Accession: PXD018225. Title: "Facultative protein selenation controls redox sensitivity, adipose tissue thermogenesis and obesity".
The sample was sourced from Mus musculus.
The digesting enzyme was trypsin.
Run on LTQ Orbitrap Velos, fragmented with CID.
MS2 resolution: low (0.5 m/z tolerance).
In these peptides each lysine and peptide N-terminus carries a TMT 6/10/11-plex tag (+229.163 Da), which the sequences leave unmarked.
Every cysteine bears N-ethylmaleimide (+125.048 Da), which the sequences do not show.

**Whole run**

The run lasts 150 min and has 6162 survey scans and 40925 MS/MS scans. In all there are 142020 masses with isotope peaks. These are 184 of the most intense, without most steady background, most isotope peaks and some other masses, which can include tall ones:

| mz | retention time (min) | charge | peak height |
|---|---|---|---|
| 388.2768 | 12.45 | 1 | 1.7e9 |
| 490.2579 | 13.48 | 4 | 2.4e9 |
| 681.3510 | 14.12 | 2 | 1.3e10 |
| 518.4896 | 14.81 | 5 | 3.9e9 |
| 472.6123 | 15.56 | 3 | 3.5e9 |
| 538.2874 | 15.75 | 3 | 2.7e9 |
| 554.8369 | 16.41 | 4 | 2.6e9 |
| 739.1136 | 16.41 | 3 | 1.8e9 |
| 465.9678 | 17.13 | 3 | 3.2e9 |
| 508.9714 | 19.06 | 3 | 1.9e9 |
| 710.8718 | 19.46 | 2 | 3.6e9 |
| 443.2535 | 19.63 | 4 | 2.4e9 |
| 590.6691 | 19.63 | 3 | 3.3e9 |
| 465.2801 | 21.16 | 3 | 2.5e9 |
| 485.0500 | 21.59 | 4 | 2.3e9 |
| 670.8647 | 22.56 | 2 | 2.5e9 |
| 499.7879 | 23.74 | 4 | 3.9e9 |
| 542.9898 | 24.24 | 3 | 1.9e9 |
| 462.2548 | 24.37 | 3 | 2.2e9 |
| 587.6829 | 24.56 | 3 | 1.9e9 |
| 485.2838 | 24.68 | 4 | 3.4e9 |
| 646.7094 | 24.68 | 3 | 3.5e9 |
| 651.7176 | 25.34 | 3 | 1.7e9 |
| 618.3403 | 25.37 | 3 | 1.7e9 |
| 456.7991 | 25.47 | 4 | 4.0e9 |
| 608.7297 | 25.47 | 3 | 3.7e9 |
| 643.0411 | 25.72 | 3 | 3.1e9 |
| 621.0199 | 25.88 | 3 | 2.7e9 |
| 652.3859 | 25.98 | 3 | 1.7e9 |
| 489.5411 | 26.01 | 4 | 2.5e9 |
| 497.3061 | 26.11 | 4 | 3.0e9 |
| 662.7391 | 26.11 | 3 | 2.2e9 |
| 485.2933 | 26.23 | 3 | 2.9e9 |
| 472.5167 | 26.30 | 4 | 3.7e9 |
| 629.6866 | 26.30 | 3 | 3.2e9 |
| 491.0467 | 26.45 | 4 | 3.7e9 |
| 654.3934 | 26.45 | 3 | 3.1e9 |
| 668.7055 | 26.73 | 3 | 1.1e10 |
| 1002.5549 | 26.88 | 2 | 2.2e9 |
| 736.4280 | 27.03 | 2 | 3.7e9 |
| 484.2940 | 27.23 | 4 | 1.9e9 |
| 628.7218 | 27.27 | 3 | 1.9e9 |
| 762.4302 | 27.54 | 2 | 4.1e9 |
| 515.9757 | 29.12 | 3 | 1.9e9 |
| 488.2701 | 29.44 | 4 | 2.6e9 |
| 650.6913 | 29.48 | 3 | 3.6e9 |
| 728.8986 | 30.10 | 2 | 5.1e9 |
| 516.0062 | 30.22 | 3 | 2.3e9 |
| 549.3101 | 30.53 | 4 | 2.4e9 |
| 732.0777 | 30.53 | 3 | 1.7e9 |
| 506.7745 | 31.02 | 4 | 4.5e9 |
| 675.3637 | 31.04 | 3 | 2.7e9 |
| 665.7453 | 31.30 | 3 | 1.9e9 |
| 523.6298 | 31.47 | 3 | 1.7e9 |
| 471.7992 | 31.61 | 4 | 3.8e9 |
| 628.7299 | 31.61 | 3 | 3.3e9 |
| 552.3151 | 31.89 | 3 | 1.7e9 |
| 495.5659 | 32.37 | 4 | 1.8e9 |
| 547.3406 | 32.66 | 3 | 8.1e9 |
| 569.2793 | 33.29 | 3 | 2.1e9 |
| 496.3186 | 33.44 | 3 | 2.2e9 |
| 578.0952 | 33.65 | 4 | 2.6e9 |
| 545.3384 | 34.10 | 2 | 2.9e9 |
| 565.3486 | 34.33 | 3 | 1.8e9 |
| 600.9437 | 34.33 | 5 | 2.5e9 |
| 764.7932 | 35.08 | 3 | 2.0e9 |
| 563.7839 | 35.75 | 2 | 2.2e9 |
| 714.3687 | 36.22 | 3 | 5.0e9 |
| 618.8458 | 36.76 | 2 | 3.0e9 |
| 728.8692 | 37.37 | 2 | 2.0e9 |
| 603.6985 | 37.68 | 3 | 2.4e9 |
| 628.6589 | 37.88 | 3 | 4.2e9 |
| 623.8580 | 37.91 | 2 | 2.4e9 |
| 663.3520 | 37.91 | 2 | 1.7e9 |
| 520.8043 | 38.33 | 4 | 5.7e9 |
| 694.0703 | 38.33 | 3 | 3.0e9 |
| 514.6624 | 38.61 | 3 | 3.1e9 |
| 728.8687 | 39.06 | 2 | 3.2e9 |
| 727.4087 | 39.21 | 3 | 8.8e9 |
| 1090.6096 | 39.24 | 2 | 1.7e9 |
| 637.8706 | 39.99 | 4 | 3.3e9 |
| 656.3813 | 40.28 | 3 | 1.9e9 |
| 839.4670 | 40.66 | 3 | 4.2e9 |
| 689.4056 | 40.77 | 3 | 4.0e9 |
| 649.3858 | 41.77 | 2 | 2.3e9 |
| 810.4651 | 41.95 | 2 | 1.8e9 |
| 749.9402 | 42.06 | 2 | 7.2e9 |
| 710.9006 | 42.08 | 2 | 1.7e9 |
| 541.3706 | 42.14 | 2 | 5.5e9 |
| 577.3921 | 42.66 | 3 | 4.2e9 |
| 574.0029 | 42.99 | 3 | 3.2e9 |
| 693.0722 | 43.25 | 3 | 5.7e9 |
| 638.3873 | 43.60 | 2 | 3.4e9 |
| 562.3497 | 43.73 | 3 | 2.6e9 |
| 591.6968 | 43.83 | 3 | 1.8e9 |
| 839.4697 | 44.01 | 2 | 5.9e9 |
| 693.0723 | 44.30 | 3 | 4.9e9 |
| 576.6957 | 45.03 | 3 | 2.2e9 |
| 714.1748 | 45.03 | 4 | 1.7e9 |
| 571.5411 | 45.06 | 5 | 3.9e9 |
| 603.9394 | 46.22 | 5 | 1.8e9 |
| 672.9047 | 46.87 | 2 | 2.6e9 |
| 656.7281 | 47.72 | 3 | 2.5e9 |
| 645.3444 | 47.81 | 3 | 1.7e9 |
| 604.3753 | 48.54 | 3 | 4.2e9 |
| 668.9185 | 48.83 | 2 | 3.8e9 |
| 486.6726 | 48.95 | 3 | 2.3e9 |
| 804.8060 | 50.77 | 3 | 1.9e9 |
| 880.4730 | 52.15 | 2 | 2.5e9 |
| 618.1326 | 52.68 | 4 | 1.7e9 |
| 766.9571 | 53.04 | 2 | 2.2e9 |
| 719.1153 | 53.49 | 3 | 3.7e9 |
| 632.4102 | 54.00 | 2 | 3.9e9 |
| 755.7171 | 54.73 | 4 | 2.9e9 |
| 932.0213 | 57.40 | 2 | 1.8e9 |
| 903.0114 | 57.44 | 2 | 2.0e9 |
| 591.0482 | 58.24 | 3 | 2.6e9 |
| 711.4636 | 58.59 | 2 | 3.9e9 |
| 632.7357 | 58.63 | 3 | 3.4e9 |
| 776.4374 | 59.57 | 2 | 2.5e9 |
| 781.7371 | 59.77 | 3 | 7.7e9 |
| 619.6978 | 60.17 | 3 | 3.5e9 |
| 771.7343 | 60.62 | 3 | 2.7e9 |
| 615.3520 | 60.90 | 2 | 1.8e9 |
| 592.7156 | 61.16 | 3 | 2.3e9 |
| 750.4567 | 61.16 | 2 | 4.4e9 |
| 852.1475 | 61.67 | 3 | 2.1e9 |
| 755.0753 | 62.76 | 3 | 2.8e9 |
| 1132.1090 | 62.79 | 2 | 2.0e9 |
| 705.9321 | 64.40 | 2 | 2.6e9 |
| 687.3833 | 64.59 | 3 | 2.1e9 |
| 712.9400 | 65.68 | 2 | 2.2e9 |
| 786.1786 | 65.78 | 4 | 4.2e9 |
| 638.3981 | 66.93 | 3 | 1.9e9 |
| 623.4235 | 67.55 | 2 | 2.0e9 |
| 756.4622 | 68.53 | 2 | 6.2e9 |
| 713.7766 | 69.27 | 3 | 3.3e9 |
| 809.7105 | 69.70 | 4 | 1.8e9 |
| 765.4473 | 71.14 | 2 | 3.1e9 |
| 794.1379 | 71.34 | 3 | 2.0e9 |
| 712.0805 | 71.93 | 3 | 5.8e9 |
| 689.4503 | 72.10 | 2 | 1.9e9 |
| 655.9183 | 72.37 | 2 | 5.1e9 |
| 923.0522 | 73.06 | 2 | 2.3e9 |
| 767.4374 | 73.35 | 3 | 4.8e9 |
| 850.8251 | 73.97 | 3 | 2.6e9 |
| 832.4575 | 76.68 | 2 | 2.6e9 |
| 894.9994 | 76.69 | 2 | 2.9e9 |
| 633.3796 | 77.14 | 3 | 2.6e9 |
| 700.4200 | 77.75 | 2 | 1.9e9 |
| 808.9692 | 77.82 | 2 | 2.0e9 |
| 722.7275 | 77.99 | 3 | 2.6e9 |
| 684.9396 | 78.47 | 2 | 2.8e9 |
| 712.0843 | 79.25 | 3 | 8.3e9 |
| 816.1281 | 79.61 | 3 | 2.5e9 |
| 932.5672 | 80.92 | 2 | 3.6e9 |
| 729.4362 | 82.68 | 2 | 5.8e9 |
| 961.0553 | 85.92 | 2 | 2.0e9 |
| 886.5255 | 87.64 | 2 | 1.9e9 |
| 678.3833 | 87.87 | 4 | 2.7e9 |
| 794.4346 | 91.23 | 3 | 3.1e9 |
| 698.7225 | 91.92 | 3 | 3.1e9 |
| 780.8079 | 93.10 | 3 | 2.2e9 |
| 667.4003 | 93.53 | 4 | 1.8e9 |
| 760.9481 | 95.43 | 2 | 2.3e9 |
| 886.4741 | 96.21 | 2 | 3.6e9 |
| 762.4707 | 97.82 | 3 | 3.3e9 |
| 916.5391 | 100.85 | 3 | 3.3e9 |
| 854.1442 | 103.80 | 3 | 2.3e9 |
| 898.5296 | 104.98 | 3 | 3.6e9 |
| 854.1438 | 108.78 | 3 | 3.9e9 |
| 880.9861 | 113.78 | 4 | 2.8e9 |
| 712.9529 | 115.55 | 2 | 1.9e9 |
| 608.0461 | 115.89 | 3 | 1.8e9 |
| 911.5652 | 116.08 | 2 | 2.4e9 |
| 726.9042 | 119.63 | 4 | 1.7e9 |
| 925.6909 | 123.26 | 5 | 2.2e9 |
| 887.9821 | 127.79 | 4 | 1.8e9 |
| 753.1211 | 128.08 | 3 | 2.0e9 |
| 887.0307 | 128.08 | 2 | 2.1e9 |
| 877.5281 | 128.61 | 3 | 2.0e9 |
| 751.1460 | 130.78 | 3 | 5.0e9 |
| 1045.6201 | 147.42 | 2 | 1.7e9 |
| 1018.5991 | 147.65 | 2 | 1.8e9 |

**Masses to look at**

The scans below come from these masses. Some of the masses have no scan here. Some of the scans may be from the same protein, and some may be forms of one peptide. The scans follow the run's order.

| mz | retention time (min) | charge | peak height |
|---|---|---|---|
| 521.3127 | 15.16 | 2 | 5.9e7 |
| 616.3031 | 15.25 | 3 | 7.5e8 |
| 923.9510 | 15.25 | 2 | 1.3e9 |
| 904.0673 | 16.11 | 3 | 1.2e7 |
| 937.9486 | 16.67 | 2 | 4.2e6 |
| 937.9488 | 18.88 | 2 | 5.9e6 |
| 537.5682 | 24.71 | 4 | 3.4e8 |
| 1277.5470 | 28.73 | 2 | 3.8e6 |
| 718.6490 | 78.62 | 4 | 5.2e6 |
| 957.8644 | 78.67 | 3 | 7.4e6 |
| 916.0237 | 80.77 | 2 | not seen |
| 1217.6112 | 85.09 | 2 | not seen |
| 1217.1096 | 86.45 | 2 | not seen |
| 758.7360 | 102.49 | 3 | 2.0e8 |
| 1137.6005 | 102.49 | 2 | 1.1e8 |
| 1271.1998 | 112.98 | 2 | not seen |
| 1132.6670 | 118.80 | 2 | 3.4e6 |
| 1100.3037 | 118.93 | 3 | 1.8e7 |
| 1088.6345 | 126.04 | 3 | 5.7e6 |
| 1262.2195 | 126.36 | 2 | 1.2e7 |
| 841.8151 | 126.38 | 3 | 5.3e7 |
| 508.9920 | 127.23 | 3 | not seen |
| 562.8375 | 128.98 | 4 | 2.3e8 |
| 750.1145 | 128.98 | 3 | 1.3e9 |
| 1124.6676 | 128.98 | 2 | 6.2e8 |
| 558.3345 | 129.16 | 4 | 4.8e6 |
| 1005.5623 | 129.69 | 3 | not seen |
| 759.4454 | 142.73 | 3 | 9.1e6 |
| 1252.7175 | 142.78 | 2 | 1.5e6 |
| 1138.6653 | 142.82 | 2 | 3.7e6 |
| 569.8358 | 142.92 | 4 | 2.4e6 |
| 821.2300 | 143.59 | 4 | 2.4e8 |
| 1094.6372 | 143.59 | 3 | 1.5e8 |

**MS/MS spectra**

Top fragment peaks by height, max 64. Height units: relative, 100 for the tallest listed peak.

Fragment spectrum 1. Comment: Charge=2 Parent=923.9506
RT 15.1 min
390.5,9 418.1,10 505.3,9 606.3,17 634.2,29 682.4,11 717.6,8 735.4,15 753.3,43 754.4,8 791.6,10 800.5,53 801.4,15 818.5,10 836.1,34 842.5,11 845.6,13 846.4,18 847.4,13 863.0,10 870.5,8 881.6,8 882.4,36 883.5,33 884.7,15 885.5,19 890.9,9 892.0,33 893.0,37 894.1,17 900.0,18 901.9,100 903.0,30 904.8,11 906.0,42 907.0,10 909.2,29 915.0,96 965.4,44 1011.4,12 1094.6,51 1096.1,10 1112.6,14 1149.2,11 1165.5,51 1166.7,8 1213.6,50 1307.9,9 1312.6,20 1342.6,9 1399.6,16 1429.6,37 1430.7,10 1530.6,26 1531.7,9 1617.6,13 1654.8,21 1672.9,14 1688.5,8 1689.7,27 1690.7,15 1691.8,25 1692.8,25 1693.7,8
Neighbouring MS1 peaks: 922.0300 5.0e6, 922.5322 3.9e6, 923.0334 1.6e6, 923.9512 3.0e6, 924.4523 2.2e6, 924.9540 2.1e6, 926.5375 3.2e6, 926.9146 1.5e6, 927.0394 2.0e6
Peak annotations: 418.1 is b2 | 505.3 is b3 | 606.3 is a4 | 634.2 is b4 | 682.4 is y6 | 735.4 is b5 | 753.3 is y7 | 754.4 is y7 13C | 882.4 is y8 | 915.0 is prec-H2O++ | 965.4 is b7 | 1011.4 is y9 | 1094.6 is b8 | 1112.6 is y10 | 1165.5 is b9 | 1166.7 is b9 13C | 1213.6 is y11 | 1312.6 is b10 | 1342.6 is y12 | 1399.6 is b11 | 1429.6 is y13 | 1430.7 is y13 13C | 1530.6 is y14 | 1531.7 is y14 13C | 1654.8 is b14-H2O
Peptide: STSETTEEAFSSSVR
Match probability: 99%

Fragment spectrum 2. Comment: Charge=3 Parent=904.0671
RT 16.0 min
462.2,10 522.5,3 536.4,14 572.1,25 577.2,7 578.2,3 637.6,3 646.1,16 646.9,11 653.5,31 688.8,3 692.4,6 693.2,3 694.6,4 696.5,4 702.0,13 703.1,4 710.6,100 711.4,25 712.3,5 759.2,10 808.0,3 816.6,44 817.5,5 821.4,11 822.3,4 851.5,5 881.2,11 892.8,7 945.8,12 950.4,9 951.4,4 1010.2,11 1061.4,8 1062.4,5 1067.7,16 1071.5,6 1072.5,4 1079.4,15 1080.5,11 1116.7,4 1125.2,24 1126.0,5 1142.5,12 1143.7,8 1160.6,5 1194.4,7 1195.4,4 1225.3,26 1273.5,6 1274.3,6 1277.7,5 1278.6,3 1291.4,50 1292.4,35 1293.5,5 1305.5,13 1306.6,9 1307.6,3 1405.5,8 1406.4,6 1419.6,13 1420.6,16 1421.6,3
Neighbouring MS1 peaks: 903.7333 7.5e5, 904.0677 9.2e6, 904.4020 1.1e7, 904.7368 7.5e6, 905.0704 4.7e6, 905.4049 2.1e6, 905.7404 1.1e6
Peak annotations: 462.2 is y4 | 536.4 is b7++ | 572.1 is b8++ | 577.2 is y5 | 578.2 is y5 13C | 646.1 is y11++ | 653.5 is b9++ | 710.6 is b10++ | 759.2 is b11++ | 816.6 is b12++ | 821.4 is y7 | 822.3 is y7 13C | 881.2 is b13++ | 945.8 is b14++ | 950.4 is y8 | 951.4 is y8 13C | 1010.2 is b15++ | 1061.4 is y9-H2O | 1062.4 is y9-H2O 13C | 1067.7 is b16++ | 1071.5 is b7 | 1072.5 is b7 13C | 1079.4 is y9 | 1080.5 is y9 13C | 1125.2 is b17++ | 1142.5 is b8 | 1143.7 is b8 13C | 1160.6 is b18++ | 1194.4 is y10 | 1195.4 is y10 13C | 1225.3 is b19++ | 1273.5 is y11-H2O | 1291.4 is y11 | 1292.4 is y11 13C | 1305.5 is b9 | 1306.6 is b9 13C | 1405.5 is y12 | 1406.4 is y12 13C | 1419.6 is b10
Peptide: RASVCAEAYNPDEEEDDAESR
Match probability: 99%

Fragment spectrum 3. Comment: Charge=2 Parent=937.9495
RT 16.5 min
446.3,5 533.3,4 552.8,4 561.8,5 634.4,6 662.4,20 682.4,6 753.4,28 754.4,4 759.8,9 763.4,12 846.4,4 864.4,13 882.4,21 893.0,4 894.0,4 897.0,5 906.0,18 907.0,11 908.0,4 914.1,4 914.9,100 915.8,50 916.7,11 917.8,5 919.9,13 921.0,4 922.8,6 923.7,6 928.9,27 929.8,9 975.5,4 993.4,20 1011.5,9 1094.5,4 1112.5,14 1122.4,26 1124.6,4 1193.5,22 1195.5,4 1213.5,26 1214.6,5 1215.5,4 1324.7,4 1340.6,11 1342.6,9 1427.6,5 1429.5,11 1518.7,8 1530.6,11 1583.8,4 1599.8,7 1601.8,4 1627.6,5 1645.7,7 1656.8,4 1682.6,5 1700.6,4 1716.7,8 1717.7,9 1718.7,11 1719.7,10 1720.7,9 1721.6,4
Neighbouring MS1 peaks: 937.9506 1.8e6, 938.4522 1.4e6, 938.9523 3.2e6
Relative to scan 1, the neutral mass is about 28.00 Da heavier. The peaks in common include scan 1's y7, y8, y9, y10, y11, y12, y13 and y14. Moved by the same mass: that scan's b2 to 446.3, b3 to 533.3, b4 to 662.4, b5 to 763.4, b7 to 993.4.
Peak annotations: 446.3 is b2 | 533.3 is b3 | 634.4 is a4 | 662.4 is b4 | 682.4 is y6 | 753.4 is y7 | 754.4 is y7 13C | 763.4 is b5 | 846.4 is b6-H2O | 864.4 is b6 | 882.4 is y8 | 928.9 is prec-H2O++ | 975.5 is b7-H2O | 993.4 is b7 | 1011.5 is y9 | 1112.5 is y10 | 1122.4 is b8 | 1193.5 is b9 | 1195.5 is y11-H2O | 1213.5 is y11 | 1214.6 is y11 13C | 1324.7 is y12-H2O | 1340.6 is b10 | 1342.6 is y12 | 1427.6 is b11 | 1429.5 is y13 | 1530.6 is y14 | 1583.8 is b13-H2O | 1601.8 is b13 | 1682.6 is b14-H2O
Peptide: S(fo)TSETTEEAFSSSVR
Match probability: 75%
Lower-ranked matches: ST(fo)SETTEEAFSSSVR (10%)
Localization is not certain.

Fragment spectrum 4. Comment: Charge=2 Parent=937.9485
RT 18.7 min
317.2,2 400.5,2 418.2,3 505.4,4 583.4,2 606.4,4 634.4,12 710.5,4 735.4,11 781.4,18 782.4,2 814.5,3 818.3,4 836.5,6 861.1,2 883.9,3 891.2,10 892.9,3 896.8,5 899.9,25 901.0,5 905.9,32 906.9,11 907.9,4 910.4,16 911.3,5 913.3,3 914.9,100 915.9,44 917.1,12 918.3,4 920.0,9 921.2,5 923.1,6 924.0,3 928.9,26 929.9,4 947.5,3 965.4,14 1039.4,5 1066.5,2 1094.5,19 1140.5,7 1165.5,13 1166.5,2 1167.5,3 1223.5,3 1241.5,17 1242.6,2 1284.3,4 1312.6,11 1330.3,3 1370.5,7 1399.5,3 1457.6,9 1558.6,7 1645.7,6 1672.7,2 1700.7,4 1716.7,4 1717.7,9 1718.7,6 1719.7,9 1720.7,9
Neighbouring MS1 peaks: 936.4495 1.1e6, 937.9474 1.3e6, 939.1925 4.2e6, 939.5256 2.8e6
Peak annotations: 317.2 is b1 | 418.2 is b2 | 505.4 is b3 | 606.4 is a4 | 634.4 is b4 | 735.4 is b5 | 781.4 is y7 | 782.4 is y7 13C | 818.3 is b6-H2O | 836.5 is b6 | 910.4 is y8 | 911.3 is y8 13C | 928.9 is prec-H2O++ | 947.5 is b7-H2O | 965.4 is b7 | 1039.4 is y9 | 1066.5 is a8 | 1094.5 is b8 | 1140.5 is y10 | 1165.5 is b9 | 1166.5 is b9 13C | 1223.5 is y11-H2O | 1241.5 is y11 | 1242.6 is y11 13C | 1312.6 is b10 | 1370.5 is y12 | 1399.5 is b11 | 1457.6 is y13 | 1558.6 is y14 | 1672.7 is a14 | 1700.7 is b14
Peptide: STSETTEEAFSS(fo)SVR
Match probability: 40%
Lower-ranked matches: STSETTEEAFSSS(fo)VR (40%); STSETTEEAFS(fo)SSVR (5%)
Localization is not certain.

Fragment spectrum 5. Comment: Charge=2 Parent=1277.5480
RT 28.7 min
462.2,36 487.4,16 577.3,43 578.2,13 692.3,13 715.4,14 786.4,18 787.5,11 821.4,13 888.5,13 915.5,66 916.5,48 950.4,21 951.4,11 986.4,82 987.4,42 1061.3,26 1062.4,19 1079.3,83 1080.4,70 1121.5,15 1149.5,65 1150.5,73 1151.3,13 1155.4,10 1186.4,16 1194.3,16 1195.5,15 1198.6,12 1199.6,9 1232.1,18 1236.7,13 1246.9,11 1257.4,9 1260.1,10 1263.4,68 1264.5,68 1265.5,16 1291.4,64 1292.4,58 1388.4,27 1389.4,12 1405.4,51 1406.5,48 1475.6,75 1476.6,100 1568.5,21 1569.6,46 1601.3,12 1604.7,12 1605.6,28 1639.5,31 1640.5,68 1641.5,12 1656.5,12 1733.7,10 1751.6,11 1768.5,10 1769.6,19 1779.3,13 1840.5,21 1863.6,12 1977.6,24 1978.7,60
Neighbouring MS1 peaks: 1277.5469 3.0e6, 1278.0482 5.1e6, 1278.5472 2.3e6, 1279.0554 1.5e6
Against scan 2, this peptide measures about 156.10 Da lighter. Recurring here: that scan's y4, y5, y7, y8, y9, y10, y11 and y12. Shifted by that mass: that scan's b7 to 915.5 (b6 here), b8 to 986.4 (b7 here), b9 to 1149.5 (b8 here), b10 to 1263.4 (b9 here).
Peak annotations: 462.2 is y4 | 487.4 is b3 | 577.3 is y5 | 578.2 is y5 13C | 692.3 is y6 | 715.4 is b4 | 786.4 is b5 | 787.5 is b5 13C | 821.4 is y7 | 915.5 is b6 | 916.5 is b6 13C | 950.4 is y8 | 951.4 is y8 13C | 986.4 is b7 | 987.4 is b7 13C | 1061.3 is y9-H2O | 1062.4 is y9-H2O 13C | 1079.3 is y9 | 1080.4 is y9 13C | 1121.5 is a8 | 1149.5 is b8 | 1194.3 is y10 | 1263.4 is b9 | 1264.5 is b9 13C | 1291.4 is y11 | 1292.4 is y11 13C | 1388.4 is y12-NH3 | 1389.4 is y12-NH3 13C | 1405.4 is y12 | 1406.5 is y12 13C | 1475.6 is b11 | 1568.5 is y13 | 1604.7 is b12 | 1639.5 is y14 | 1733.7 is b13 | 1751.6 is y15-NH3 | 1768.5 is y15 | 1977.6 is b15
Peptide: ASVCAEAYNPDEEEDDAESR
Match probability: 99%

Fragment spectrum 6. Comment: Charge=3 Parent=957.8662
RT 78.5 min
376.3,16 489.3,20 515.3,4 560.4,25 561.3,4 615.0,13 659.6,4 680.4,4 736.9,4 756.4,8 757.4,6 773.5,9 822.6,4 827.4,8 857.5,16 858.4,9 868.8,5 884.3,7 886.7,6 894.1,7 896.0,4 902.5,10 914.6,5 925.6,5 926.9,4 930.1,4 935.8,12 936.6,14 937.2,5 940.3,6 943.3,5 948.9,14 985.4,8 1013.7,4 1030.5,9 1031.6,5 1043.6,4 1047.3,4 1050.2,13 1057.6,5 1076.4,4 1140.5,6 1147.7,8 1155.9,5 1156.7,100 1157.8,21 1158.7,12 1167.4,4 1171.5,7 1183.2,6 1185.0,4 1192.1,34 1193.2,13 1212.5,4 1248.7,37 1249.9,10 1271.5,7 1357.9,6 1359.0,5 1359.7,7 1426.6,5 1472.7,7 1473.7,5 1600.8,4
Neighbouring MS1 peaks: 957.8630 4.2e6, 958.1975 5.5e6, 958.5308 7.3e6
Peak annotations: 376.3 is y1 | 489.3 is y2 | 515.3 is b3 | 560.4 is y3 | 561.3 is y3 13C | 615.0 is b10++ | 659.6 is y4 | 680.4 is b11++ | 736.9 is b12++ | 756.4 is b5 | 773.5 is y5 | 822.6 is y12++ | 827.4 is b6 | 857.5 is b14++ | 902.5 is y6 | 914.6 is b7 | 985.4 is b16++ | 1030.5 is y7 | 1031.6 is y7 13C | 1043.6 is b8 | 1050.2 is b17++ | 1147.7 is b19-H2O++ | 1156.7 is b19++ | 1171.5 is b9 | 1183.2 is b20-H2O++ | 1192.1 is b20++ | 1248.7 is b21++ | 1359.7 is b11 | 1472.7 is b12 | 1473.7 is b12 13C | 1600.8 is b13
Peptide: VADQIASEQGMLQLQQENVALK
Match probability: 99%

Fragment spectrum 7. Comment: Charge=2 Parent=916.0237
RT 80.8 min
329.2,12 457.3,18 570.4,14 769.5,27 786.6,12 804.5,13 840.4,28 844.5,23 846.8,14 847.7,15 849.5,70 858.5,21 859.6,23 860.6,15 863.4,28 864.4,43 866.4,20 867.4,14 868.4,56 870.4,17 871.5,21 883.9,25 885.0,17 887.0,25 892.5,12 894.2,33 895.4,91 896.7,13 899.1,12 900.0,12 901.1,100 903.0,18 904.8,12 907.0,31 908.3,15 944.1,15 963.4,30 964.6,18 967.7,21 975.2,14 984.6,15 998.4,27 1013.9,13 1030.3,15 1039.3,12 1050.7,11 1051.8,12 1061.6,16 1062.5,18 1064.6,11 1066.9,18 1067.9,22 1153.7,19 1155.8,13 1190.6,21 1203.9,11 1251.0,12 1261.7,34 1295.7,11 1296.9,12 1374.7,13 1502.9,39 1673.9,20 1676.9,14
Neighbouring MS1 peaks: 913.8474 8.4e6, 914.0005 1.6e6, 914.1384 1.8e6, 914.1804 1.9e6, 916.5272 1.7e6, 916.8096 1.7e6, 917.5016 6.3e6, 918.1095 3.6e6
Peak annotations: 329.2 is b1 | 457.3 is b2 | 570.4 is b3 | 769.5 is b5 | 864.4 is y8 | 868.4 is b6 | 907.0 is prec-H2O++ | 963.4 is y9 | 967.7 is b7 | 1062.5 is y10 | 1153.7 is b9 | 1190.6 is y11 | 1261.7 is y12 | 1374.7 is y13 | 1502.9 is y14
Peptide: VQIAQVVGESTAMLR
Match probability: 99%

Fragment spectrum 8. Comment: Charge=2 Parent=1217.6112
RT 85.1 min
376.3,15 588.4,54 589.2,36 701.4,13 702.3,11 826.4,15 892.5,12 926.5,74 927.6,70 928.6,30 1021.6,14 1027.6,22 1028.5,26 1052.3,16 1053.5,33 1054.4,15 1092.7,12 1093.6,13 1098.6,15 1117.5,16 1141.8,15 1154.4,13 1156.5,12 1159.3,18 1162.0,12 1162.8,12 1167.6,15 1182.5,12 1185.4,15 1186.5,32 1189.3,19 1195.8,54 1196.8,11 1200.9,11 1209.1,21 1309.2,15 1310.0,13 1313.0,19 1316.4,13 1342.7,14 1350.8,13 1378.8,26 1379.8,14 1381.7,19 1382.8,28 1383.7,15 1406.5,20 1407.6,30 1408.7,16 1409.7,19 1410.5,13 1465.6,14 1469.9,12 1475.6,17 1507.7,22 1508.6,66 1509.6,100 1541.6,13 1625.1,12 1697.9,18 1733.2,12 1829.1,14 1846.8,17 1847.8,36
Peak annotations: 376.3 is y1 | 588.4 is y3 | 701.4 is y4 | 926.5 is y6 | 1027.6 is y7 | 1052.3 is b7 | 1098.6 is y8 | 1381.7 is y10 | 1406.5 is b10 | 1507.7 is b11
Peptide: GSMTMSCPWATPQLPDK isolated at M+1
Match probability: 90%

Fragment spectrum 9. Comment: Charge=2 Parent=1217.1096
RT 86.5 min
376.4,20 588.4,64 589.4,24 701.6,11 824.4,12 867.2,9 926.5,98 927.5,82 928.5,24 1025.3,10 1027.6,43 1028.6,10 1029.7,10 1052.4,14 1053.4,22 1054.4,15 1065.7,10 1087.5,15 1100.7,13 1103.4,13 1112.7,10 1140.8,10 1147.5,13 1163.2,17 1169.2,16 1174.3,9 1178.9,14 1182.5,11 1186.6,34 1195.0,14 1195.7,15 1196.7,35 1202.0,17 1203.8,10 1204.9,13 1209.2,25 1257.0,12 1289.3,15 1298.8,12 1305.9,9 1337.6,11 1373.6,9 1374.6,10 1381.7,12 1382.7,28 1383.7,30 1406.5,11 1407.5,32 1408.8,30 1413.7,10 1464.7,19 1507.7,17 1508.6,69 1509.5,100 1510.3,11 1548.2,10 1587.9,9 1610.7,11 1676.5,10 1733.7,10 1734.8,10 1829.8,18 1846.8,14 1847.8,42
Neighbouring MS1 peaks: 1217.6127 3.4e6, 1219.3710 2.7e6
Peak annotations: 376.4 is y1 | 588.4 is y3 | 589.4 is y3 13C | 701.6 is y4 | 824.4 is b6 | 926.5 is y6 | 1027.6 is y7 | 1028.6 is y7 13C | 1052.4 is b7 | 1381.7 is y10 | 1406.5 is b10 | 1507.7 is b11
Peptide: GSMTMSCPWATPQLPDK
Match probability: 90%

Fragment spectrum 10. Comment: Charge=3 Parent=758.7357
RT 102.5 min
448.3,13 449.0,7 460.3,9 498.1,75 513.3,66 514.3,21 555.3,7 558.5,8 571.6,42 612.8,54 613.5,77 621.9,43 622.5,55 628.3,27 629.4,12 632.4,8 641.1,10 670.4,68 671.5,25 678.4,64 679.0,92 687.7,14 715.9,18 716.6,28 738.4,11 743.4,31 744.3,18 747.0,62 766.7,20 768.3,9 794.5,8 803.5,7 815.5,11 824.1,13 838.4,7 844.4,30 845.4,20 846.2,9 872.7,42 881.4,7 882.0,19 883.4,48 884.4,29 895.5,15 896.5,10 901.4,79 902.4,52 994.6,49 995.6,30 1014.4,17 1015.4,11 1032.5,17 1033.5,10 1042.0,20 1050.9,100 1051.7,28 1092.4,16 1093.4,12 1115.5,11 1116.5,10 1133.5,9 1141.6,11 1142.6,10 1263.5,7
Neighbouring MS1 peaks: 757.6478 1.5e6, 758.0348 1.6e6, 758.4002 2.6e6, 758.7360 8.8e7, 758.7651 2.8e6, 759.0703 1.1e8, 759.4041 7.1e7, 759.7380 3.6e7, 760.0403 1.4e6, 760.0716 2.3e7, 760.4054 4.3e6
Peak annotations: 460.3 is b2 | 513.3 is y4 | 514.3 is y4 13C | 558.5 is y10-H2O++ | 571.6 is b9++ | 621.9 is b10++ | 628.3 is y5 | 629.4 is y5 13C | 641.1 is y11++ | 670.4 is b4 | 671.5 is b4 13C | 678.4 is b11-H2O++ | 687.7 is b11++ | 715.9 is b12++ | 743.4 is y6 | 744.3 is y6 13C | 766.7 is b13++ | 824.1 is b14++ | 838.4 is b6 | 844.4 is y7 | 845.4 is y7 13C | 872.7 is b15-H2O++ | 881.4 is b15++ | 895.5 is b7 | 896.5 is b7 13C | 901.4 is y8 | 902.4 is y8 13C | 994.6 is b8 | 995.6 is b8 13C | 1014.4 is y9-H2O | 1015.4 is y9-H2O 13C | 1032.5 is y9 | 1033.5 is y9 13C | 1050.9 is b18++ | 1115.5 is y10-H2O | 1116.5 is y10-H2O 13C | 1133.5 is y10 | 1141.6 is b9 | 1142.6 is b9 13C | 1263.5 is y11-NH3
Peptide: MVPIPAGVFTMGTDDPQIR
Match probability: 99%

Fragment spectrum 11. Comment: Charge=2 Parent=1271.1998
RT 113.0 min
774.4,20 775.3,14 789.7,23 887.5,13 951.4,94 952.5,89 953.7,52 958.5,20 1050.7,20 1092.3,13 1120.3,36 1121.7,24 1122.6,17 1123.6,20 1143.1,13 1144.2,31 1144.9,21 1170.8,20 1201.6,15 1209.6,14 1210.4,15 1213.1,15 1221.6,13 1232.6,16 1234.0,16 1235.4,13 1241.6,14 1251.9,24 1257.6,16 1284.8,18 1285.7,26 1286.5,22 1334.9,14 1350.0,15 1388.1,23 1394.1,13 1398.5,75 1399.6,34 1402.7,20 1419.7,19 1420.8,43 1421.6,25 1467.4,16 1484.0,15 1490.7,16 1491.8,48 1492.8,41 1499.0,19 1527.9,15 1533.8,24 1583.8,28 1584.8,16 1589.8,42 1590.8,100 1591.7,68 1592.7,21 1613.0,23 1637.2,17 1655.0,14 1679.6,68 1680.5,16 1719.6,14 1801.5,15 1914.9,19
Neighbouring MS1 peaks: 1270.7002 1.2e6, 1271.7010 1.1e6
Peak annotations: none made
Peptide: no peptide assigned

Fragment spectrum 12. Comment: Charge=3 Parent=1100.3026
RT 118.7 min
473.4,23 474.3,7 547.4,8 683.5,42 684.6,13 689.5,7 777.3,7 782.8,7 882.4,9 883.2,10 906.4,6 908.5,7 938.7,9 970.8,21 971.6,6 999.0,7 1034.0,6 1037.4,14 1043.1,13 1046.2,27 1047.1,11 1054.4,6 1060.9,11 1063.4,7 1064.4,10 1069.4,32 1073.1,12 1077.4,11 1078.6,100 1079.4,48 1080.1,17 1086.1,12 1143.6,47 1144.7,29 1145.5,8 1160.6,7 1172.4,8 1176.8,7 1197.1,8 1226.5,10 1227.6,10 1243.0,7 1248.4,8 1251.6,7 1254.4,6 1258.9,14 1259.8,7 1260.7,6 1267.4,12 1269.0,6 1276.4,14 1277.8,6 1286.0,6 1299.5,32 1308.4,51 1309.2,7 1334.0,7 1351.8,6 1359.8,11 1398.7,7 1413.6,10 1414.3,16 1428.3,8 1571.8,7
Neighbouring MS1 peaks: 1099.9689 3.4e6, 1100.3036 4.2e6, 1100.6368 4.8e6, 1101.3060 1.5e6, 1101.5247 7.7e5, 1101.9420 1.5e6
Peak annotations: 473.4 is y2 | 474.3 is y2 13C | 683.5 is y4 | 684.6 is y4 13C | 906.4 is b6 | 970.8 is b13++ | 999.0 is b14++ | 1043.1 is b15++ | 1069.4 is b16-H2O++ | 1078.6 is b16++ | 1143.6 is y8 | 1144.7 is y8 13C | 1197.1 is y18++ | 1254.4 is y19++ | 1258.9 is b19++ | 1299.5 is b20-H2O++ | 1308.4 is b20++ | 1359.8 is b8-NH3 | 1413.6 is b22++ | 1428.3 is y22++
Peptide: TIPYSDKLFGM(ox)VLGSAPYTVPLPK isolated at M+1
Match probability: 98%

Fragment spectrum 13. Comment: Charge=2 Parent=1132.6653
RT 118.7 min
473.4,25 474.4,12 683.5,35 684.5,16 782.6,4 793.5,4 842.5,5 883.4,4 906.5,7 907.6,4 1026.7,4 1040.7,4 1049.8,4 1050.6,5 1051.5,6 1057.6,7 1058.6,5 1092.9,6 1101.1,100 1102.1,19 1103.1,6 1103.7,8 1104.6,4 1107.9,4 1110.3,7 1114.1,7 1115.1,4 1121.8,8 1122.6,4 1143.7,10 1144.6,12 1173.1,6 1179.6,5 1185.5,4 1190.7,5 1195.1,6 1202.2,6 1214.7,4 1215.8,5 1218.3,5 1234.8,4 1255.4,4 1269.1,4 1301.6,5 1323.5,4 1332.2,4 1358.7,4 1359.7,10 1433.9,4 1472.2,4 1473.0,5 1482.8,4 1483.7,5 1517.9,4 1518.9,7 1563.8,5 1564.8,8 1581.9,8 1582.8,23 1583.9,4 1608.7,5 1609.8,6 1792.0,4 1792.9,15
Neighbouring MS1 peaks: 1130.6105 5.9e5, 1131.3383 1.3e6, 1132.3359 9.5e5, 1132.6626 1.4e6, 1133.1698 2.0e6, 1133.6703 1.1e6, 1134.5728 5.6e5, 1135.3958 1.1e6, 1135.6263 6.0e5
Peak annotations: 473.4 is y2 | 683.5 is y4 | 684.5 is y4 13C | 782.6 is y5 | 793.5 is b5 | 906.5 is b6 | 907.6 is b6 13C | 1050.6 is b8 | 1103.7 is b9-H2O | 1104.6 is b9-H2O 13C | 1121.8 is b9 | 1122.6 is b9 13C | 1143.7 is y8 | 1190.7 is a10 | 1214.7 is y9 | 1482.8 is b12 | 1563.8 is b13-H2O | 1581.9 is b13 | 1792.0 is b15
Peptide: LFGM(ox)VLGSAPYTVPLPK
Match probability: 99%

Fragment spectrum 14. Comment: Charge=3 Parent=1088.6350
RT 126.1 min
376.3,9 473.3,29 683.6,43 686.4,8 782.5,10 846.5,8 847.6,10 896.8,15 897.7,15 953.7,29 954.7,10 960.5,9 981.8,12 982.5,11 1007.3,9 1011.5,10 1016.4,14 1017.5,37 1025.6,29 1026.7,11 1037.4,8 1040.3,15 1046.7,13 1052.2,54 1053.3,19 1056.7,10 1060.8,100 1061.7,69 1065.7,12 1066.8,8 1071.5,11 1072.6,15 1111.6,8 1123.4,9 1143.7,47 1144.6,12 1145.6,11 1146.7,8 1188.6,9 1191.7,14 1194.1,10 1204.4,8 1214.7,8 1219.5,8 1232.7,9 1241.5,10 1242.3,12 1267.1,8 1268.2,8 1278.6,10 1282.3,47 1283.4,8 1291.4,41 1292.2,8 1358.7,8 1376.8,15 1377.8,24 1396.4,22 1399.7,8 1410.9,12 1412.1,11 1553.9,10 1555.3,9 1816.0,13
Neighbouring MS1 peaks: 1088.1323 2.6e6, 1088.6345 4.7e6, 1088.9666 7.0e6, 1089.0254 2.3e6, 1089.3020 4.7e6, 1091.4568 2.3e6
Peak annotations: 376.3 is y1 | 473.3 is y2 | 683.6 is y4 | 686.4 is b4 | 782.5 is y5 | 847.6 is b11++ | 953.7 is y16++ or b13++ | 1025.6 is b15++ | 1046.7 is y7 | 1052.2 is b16-H2O++ | 1060.8 is b16++ | 1143.7 is y8 | 1144.6 is y8 13C | 1188.6 is y18++ | 1214.7 is y9 | 1232.7 is b19-H2O++ | 1241.5 is b19++ | 1282.3 is b20-H2O++ | 1291.4 is b20++ | 1358.7 is y11 or b8 | 1396.4 is b22++ | 1410.9 is y22-H2O++
Peptide: T(-h2o)IPYSDKLFGMVLGSAPYTVPLPK
Match probability: 30%
Lower-ranked matches: TIPYSD(-h2o)KLFGMVLGSAPYTVPLPK (25%); TIPYS(-h2o)DKLFGMVLGSAPYTVPLPK (15%); something unlisted (30%)
Localization is not certain.

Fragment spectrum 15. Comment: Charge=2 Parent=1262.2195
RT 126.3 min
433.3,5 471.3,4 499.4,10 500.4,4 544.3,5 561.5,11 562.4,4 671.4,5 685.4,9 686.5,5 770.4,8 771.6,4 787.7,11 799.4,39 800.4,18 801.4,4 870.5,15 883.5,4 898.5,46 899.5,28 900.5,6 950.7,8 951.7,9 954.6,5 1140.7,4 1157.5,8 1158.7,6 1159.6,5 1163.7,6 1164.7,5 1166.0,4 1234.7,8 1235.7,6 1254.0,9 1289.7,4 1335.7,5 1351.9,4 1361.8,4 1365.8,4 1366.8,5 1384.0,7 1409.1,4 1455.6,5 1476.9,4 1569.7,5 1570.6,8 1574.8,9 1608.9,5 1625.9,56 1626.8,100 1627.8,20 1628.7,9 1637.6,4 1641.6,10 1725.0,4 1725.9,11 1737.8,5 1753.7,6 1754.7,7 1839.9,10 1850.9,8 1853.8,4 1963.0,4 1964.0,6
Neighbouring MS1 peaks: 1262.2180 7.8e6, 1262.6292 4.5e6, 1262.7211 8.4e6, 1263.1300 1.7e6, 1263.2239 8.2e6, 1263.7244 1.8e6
Peak annotations: 433.3 is y2 | 471.3 is a3 | 499.4 is b3 | 500.4 is b3 13C | 544.3 is y3-NH3 | 561.5 is y3 | 562.4 is y3 13C | 685.4 is b4 | 770.4 is y5-NH3 | 787.7 is y5 | 799.4 is b5 | 800.4 is b5 13C | 870.5 is a6 | 898.5 is b6 | 899.5 is b6 13C | 950.7 is y6 | 1140.7 is b8-H2O | 1158.7 is b8 | 1159.6 is b8 13C | 1163.7 is y8 | 1164.7 is y8 13C | 1234.7 is y9 | 1235.7 is y9 13C | 1289.7 is b9 | 1365.8 is y10 | 1608.9 is y12-NH3 | 1625.9 is y12 | 1725.0 is y13 | 1963.0 is b15 | 1964.0 is b15 13C
Peptide: VGIWNVPYMANVYLIQGK
Match probability: 99%

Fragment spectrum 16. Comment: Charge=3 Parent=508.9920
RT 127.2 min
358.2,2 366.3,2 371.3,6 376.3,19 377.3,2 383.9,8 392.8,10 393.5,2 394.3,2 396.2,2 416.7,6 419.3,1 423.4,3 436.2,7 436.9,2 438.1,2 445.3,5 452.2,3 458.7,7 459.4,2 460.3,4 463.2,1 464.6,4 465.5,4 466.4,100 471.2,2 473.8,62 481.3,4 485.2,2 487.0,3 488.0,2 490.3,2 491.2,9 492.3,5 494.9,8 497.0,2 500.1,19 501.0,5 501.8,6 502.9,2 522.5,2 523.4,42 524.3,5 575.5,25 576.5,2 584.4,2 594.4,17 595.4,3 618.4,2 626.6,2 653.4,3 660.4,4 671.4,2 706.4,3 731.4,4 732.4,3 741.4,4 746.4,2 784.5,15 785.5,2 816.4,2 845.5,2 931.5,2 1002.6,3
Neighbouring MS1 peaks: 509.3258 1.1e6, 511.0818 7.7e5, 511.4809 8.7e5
Peak annotations: 376.3 is y1 | 377.3 is y1 13C | 383.9 is b6-H2O++ | 392.8 is b6++ | 466.4 is b7++ | 501.8 is b8++ | 523.4 is y2 | 524.3 is y2 13C | 575.5 is b9++ | 584.4 is b4 | 594.4 is y3 | 595.4 is y3 13C | 653.4 is b5-H2O | 671.4 is b5 | 741.4 is y4 | 784.5 is b6 | 785.5 is b6 13C | 931.5 is b7 | 1002.6 is b8
Peptide: GLLASLFAFK
Match probability: 99%

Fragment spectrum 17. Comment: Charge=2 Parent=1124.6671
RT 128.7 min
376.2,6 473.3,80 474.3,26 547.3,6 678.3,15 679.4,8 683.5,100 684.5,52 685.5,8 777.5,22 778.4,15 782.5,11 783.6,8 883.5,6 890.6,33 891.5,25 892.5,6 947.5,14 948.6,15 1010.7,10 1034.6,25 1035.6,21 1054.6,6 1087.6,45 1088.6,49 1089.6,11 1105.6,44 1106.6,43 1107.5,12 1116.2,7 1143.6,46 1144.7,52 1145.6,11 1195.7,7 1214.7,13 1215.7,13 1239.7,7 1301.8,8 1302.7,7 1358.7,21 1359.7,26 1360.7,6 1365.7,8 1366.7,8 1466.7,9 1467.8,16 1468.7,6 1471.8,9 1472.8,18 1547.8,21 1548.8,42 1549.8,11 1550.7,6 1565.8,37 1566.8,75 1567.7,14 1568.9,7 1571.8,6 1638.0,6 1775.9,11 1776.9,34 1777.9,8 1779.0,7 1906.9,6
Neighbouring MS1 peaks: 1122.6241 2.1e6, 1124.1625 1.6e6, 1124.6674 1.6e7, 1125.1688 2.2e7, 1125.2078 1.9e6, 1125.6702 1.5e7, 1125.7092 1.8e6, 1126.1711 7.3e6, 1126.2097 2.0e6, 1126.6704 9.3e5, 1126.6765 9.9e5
Against scan 13, this peptide measures about 16.00 Da lighter. The peaks in common include that scan's y2, y4, y5, y8 and y9. Moved by the same mass: scan 13's b5 to 777.5, b6 to 890.6, b8 to 1034.6, b9 to 1105.6, b12 to 1466.7.
Peak annotations: 376.2 is y1 | 473.3 is y2 | 474.3 is y2 13C | 547.3 is b3 | 678.3 is b4 | 679.4 is b4 13C | 683.5 is y4 | 684.5 is y4 13C | 777.5 is b5 | 782.5 is y5 | 883.5 is y6 | 890.6 is b6 | 947.5 is b7 | 1034.6 is b8 | 1035.6 is b8 13C | 1087.6 is b9-H2O | 1105.6 is b9 | 1143.6 is y8 | 1214.7 is y9 | 1301.8 is y10 | 1302.7 is y10 13C | 1358.7 is y11 | 1365.7 is b11 | 1366.7 is b11 13C | 1466.7 is b12 | 1471.8 is y12 | 1547.8 is b13-H2O | 1565.8 is b13 | 1775.9 is b15
Peptide: LFGMVLGSAPYTVPLPK
Match probability: 99%

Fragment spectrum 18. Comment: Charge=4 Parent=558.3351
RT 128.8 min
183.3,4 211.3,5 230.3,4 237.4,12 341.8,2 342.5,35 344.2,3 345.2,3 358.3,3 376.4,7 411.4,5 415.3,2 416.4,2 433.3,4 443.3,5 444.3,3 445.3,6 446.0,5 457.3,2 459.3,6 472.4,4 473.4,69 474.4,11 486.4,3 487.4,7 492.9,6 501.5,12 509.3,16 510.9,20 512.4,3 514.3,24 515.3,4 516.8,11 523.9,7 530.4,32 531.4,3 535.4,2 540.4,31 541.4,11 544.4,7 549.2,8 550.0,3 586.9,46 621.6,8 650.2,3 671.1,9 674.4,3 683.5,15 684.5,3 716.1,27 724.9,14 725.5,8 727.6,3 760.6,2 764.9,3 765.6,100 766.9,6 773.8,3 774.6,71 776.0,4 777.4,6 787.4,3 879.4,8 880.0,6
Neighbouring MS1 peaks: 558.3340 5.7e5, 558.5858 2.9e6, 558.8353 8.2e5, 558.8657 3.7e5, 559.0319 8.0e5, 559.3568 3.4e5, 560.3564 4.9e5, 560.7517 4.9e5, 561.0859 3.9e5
Peak annotations: 237.4 is y2++ | 342.5 is y4++ | 376.4 is y1 | 472.4 is b2-H2O | 473.4 is y2 | 474.4 is y2 13C | 509.3 is b8++ | 671.1 is y11++ | 683.5 is y4 | 684.5 is y4 13C | 716.1 is b12-H2O++ | 724.9 is b12++ | 727.6 is y12++ | 765.6 is b13-H2O++ or y5-NH3 | 774.6 is b13++
Peptide: LFGMVLGS(-h2o)APYTVPLPK
Match probability: 35%
Lower-ranked matches: something unlisted (65%)

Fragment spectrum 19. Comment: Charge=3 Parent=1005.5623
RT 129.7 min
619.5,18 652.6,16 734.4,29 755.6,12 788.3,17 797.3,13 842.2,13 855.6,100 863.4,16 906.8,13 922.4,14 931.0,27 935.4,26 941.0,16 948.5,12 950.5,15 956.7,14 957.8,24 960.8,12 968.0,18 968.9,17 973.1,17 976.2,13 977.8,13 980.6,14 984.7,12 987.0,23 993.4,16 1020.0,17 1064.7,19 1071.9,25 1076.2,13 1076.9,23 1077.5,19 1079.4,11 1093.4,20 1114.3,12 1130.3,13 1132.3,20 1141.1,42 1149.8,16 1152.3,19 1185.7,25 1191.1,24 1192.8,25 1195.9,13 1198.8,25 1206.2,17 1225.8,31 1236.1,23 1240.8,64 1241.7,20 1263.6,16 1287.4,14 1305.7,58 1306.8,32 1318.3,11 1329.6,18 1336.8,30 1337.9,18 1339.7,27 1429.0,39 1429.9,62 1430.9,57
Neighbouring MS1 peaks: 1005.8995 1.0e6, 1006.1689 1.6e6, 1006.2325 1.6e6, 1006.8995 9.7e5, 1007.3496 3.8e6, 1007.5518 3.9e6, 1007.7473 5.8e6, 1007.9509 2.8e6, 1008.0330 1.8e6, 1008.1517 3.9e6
Peak annotations: 619.5 is b3 | 734.4 is b4 | 788.3 is y4 | 855.6 is y12++ | 863.4 is b5 | 1064.7 is b16++ | 1076.9 is y16++ | 1077.5 is b7 | 1114.3 is b17++ | 1141.1 is y17++ | 1149.8 is b18++ | 1198.8 is y18++ | 1206.2 is b19++ | 1225.8 is y8 | 1305.7 is b9 | 1306.8 is b9 13C | 1336.8 is y20++
Peptide: LFEDELTLDNLTRPQLVALCK
Match probability: 99%

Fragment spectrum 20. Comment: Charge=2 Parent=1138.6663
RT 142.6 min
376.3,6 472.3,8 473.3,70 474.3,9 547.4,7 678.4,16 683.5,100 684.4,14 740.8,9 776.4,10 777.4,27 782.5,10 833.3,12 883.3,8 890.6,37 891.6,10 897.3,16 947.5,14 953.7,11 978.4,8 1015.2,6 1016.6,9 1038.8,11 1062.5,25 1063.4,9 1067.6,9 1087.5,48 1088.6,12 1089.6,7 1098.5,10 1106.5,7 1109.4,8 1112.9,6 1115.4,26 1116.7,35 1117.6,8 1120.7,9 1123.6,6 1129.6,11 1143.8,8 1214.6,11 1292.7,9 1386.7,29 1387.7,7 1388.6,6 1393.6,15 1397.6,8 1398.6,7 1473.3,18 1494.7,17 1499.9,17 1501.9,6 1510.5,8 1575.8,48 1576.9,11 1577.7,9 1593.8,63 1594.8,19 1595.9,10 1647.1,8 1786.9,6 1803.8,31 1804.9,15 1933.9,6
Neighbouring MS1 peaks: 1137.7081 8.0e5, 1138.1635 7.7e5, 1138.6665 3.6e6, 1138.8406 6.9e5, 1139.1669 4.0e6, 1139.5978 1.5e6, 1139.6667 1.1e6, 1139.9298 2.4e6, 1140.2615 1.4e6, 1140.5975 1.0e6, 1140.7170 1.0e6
Relative to scan 17, this peptide measures about 28.00 Da heavier. Recurring here: scan 17's b7, y1, y2, y4, y5, y6, y8 and y9. Shifted by that mass: scan 17's b8 to 1062.5, b11 to 1393.6, b12 to 1494.7, b13 to 1593.8, b15 to 1803.8.
Peak annotations: 376.3 is y1 | 472.3 is b2-H2O | 473.3 is y2 | 474.3 is y2 13C | 547.4 is b3 | 678.4 is b4 | 683.5 is y4 | 684.4 is y4 13C | 777.4 is b5 | 782.5 is y5 | 883.3 is y6 | 890.6 is b6 | 891.6 is b6 13C | 947.5 is b7 | 1062.5 is b8 | 1063.4 is b8 13C | 1115.4 is b9-H2O | 1129.6 is prec-H2O++ | 1143.8 is y8 | 1214.6 is y9 | 1386.7 is y11 | 1387.7 is y11 13C | 1393.6 is b11 | 1494.7 is b12 | 1499.9 is y12 | 1575.8 is b13-H2O | 1576.9 is b13-H2O 13C | 1593.8 is b13 | 1594.8 is b13 13C | 1786.9 is y15 | 1803.8 is b15 | 1804.9 is b15 13C | 1933.9 is y16
Peptide: LFGMVLGS(fo)APYTVPLPK
Match probability: 90%

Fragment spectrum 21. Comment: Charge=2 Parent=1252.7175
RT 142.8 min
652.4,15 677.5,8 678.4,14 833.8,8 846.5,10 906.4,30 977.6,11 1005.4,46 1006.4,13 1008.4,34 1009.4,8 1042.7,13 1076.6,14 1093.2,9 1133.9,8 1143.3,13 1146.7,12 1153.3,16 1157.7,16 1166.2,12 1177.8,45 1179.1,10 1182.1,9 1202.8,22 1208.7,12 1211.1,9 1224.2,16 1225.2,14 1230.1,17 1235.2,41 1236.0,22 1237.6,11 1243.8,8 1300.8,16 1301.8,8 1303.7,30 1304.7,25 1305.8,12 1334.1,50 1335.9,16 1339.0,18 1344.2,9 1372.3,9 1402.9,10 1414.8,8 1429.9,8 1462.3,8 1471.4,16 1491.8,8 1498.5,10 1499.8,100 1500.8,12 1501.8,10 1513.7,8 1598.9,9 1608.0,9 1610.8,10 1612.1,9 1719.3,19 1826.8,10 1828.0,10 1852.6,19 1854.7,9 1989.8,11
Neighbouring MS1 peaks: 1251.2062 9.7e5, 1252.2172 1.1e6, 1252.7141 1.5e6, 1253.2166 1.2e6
Peak annotations: 652.4 is y10++ | 677.5 is y4 | 678.4 is b4 | 906.4 is b5 | 977.6 is a6 | 1005.4 is b6 | 1006.4 is b6 13C | 1076.6 is y8 | 1243.8 is prec-H2O++ | 1300.8 is b9 | 1301.8 is b9 13C | 1303.7 is y10 | 1304.7 is y10 13C | 1402.9 is y11 | 1499.8 is y12 | 1500.8 is y12 13C | 1598.9 is y13 | 1610.8 is b12-H2O | 1826.8 is y14
Peptide: TLAYCVPVVQSLQALTSK
Match probability: 99%

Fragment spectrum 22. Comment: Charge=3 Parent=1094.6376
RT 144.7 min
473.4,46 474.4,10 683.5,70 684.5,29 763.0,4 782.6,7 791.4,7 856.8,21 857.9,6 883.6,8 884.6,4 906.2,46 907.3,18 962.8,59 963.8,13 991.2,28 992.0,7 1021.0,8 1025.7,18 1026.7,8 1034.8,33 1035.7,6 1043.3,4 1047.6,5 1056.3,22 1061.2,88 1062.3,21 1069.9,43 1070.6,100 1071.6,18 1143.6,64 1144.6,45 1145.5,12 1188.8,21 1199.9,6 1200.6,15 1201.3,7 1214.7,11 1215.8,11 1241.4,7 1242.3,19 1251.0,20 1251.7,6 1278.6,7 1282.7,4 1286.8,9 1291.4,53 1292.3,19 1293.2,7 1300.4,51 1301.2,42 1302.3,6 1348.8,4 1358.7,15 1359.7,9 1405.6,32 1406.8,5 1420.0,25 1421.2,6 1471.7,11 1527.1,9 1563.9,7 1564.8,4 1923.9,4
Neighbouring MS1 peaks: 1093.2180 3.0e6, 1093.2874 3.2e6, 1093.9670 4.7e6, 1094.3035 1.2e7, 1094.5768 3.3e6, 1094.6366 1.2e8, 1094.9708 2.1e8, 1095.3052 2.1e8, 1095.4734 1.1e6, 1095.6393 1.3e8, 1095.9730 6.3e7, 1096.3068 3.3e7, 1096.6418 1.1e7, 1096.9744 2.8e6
Relative to scan 17, the neutral mass is about 1033.57 Da heavier. The peaks in common include scan 17's y2, y4, y5, y6, y8, y9, y11 and y12. Shifted by that mass: scan 17's b6 to 1923.9 (b13 here).
Peak annotations: 473.4 is y2 | 474.4 is y2 13C | 683.5 is y4 | 684.5 is y4 13C | 782.6 is y5 | 791.4 is b5 | 856.8 is b11++ | 883.6 is y6 | 884.6 is y6 13C | 906.2 is b12++ | 962.8 is b13++ | 991.2 is b14++ | 1025.7 is b15-H2O++ | 1034.8 is b15++ | 1061.2 is b16-H2O++ | 1069.9 is b16++ | 1143.6 is y8 | 1144.6 is y8 13C | 1188.8 is y18++ | 1200.6 is b18++ | 1214.7 is y9 | 1251.0 is b19++ | 1291.4 is b20-H2O++ | 1300.4 is b20++ | 1358.7 is y11 | 1359.7 is y11 13C | 1405.6 is b22++ | 1420.0 is y22++ | 1471.7 is y12 | 1563.9 is b10-NH3 | 1564.8 is b10-NH3 13C | 1923.9 is b13
Peptide: TIPYSDKLFGMVLGSAPYTVPLPK
Match probability: 99%

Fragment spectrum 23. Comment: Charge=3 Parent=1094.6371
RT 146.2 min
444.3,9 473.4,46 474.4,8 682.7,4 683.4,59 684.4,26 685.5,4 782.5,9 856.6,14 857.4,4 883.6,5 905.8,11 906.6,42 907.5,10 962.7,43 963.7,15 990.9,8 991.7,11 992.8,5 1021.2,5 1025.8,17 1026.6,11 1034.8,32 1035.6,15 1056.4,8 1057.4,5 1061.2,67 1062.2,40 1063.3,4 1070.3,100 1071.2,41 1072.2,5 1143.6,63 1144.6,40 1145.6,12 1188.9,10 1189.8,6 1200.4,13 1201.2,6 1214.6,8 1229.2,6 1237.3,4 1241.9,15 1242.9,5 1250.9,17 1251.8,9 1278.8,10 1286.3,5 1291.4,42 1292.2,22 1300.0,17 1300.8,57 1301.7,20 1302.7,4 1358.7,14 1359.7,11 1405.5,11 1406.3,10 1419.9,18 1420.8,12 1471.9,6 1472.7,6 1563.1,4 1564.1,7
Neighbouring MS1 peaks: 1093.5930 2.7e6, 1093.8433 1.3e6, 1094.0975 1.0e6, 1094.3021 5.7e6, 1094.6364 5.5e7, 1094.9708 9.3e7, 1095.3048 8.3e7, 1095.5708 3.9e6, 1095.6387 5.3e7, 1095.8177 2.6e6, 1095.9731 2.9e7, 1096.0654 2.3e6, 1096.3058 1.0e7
The same precursor as scan 22, but 2 min later. The peaks in common include that scan's y5, y6, y8, y9, y11, y12, y18++ and y22++.
Peak annotations: 444.3 is b2 | 473.4 is y2 | 474.4 is y2 13C | 683.4 is y4 | 684.4 is y4 13C | 782.5 is y5 | 856.6 is b11++ | 883.6 is y6 | 905.8 is b12++ | 962.7 is b13++ | 990.9 is b14++ | 1025.8 is b15-H2O++ | 1034.8 is b15++ | 1061.2 is b16-H2O++ | 1070.3 is b16++ | 1143.6 is y8 | 1144.6 is y8 13C | 1188.9 is y18++ | 1200.4 is b18++ | 1214.6 is y9 | 1237.3 is y19-H2O++ | 1241.9 is b19-H2O++ | 1250.9 is b19++ | 1291.4 is b20-H2O++ | 1300.0 is b20++ | 1358.7 is y11 | 1359.7 is y11 13C | 1405.5 is b22++ | 1419.9 is y22++ | 1471.9 is y12
Peptide: TIPYSDKLFGMVLGSAPYTVPLPK
Match probability: 99%

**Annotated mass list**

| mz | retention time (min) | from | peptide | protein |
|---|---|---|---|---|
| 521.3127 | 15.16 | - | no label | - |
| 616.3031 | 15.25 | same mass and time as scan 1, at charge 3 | STSETTEEAFSSSVR | Immt |
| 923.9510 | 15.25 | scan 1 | STSETTEEAFSSSVR | Immt |
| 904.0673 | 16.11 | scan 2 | RASVCAEAYNPDEEEDDAESR | Prkar2b |
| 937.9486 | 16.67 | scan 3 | S(fo)TSETTEEAFSSSVR (site uncertain) | Immt |
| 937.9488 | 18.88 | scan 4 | STSETTEEAFSS(fo)SVR (site uncertain) | Immt |
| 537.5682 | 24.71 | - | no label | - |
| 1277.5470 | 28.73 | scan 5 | ASVCAEAYNPDEEEDDAESR | Prkar2b |
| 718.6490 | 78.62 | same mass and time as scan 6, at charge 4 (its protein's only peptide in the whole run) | VADQIASEQGMLQLQQENVALK | Golga1 (rests on one peptide) |
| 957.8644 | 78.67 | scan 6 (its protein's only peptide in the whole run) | VADQIASEQGMLQLQQENVALK | Golga1 (rests on one peptide) |
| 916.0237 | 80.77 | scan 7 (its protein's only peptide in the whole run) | VQIAQVVGESTAMLR | Nt5c3b (rests on one peptide) |
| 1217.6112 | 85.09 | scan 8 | GSMTMSCPWATPQLPDK isolated at M+1 | Mthfd1l |
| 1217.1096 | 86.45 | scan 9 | GSMTMSCPWATPQLPDK | Mthfd1l |
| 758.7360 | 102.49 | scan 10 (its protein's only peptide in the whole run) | MVPIPAGVFTMGTDDPQIR | Sumf1 (rests on one peptide) |
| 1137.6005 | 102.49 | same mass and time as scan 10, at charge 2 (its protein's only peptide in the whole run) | MVPIPAGVFTMGTDDPQIR | Sumf1 (rests on one peptide) |
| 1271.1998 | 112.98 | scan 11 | no label | - |
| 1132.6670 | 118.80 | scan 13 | LFGM(ox)VLGSAPYTVPLPK | Immt |
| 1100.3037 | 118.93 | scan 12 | TIPYSDKLFGM(ox)VLGSAPYTVPLPK isolated at M+1 | Immt |
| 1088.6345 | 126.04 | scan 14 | T(-h2o)IPYSDKLFGMVLGSAPYTVPLPK (only a guess) | Immt, if the peptide is right |
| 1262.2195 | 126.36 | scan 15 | VGIWNVPYMANVYLIQGK | Plod2 |
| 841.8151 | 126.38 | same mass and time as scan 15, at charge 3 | VGIWNVPYMANVYLIQGK | Plod2 |
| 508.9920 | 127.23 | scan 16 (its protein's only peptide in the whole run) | GLLASLFAFK | C2cd2l (rests on one peptide) |
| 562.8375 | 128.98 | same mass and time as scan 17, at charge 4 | LFGMVLGSAPYTVPLPK | Immt |
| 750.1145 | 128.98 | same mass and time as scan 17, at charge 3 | LFGMVLGSAPYTVPLPK | Immt |
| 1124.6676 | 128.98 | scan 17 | LFGMVLGSAPYTVPLPK | Immt |
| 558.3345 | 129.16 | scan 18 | LFGMVLGS(-h2o)APYTVPLPK (only a guess) | Immt, if the peptide is right |
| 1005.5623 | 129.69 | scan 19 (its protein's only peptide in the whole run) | LFEDELTLDNLTRPQLVALCK | Letm1 (rests on one peptide) |
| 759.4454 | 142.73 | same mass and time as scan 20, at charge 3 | LFGMVLGS(fo)APYTVPLPK | Immt |
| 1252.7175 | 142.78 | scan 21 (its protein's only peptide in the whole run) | TLAYCVPVVQSLQALTSK | Ddx31 (rests on one peptide) |
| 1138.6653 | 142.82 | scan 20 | LFGMVLGS(fo)APYTVPLPK | Immt |
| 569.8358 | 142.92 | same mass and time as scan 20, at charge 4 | LFGMVLGS(fo)APYTVPLPK | Immt |
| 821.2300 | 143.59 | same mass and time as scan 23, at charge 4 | TIPYSDKLFGMVLGSAPYTVPLPK | Immt |
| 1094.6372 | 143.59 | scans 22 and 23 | TIPYSDKLFGMVLGSAPYTVPLPK | Immt |

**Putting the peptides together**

- Scans 1, 3, 4, 12, 13, 17, 20, 22 and 23: 3 peptides of MICOS complex subunit Mic60 (Immt, Q8CAQ8). These scans cover residues 78-101 and 180-194 of its 757 residues. Scans 14 and 18 may belong here too.
- Scans 2 and 5: 2 peptides of cAMP-dependent protein kinase type II-beta regulatory subunit (Prkar2b, P31324). These scans cover residues 110-130 of its 416 residues.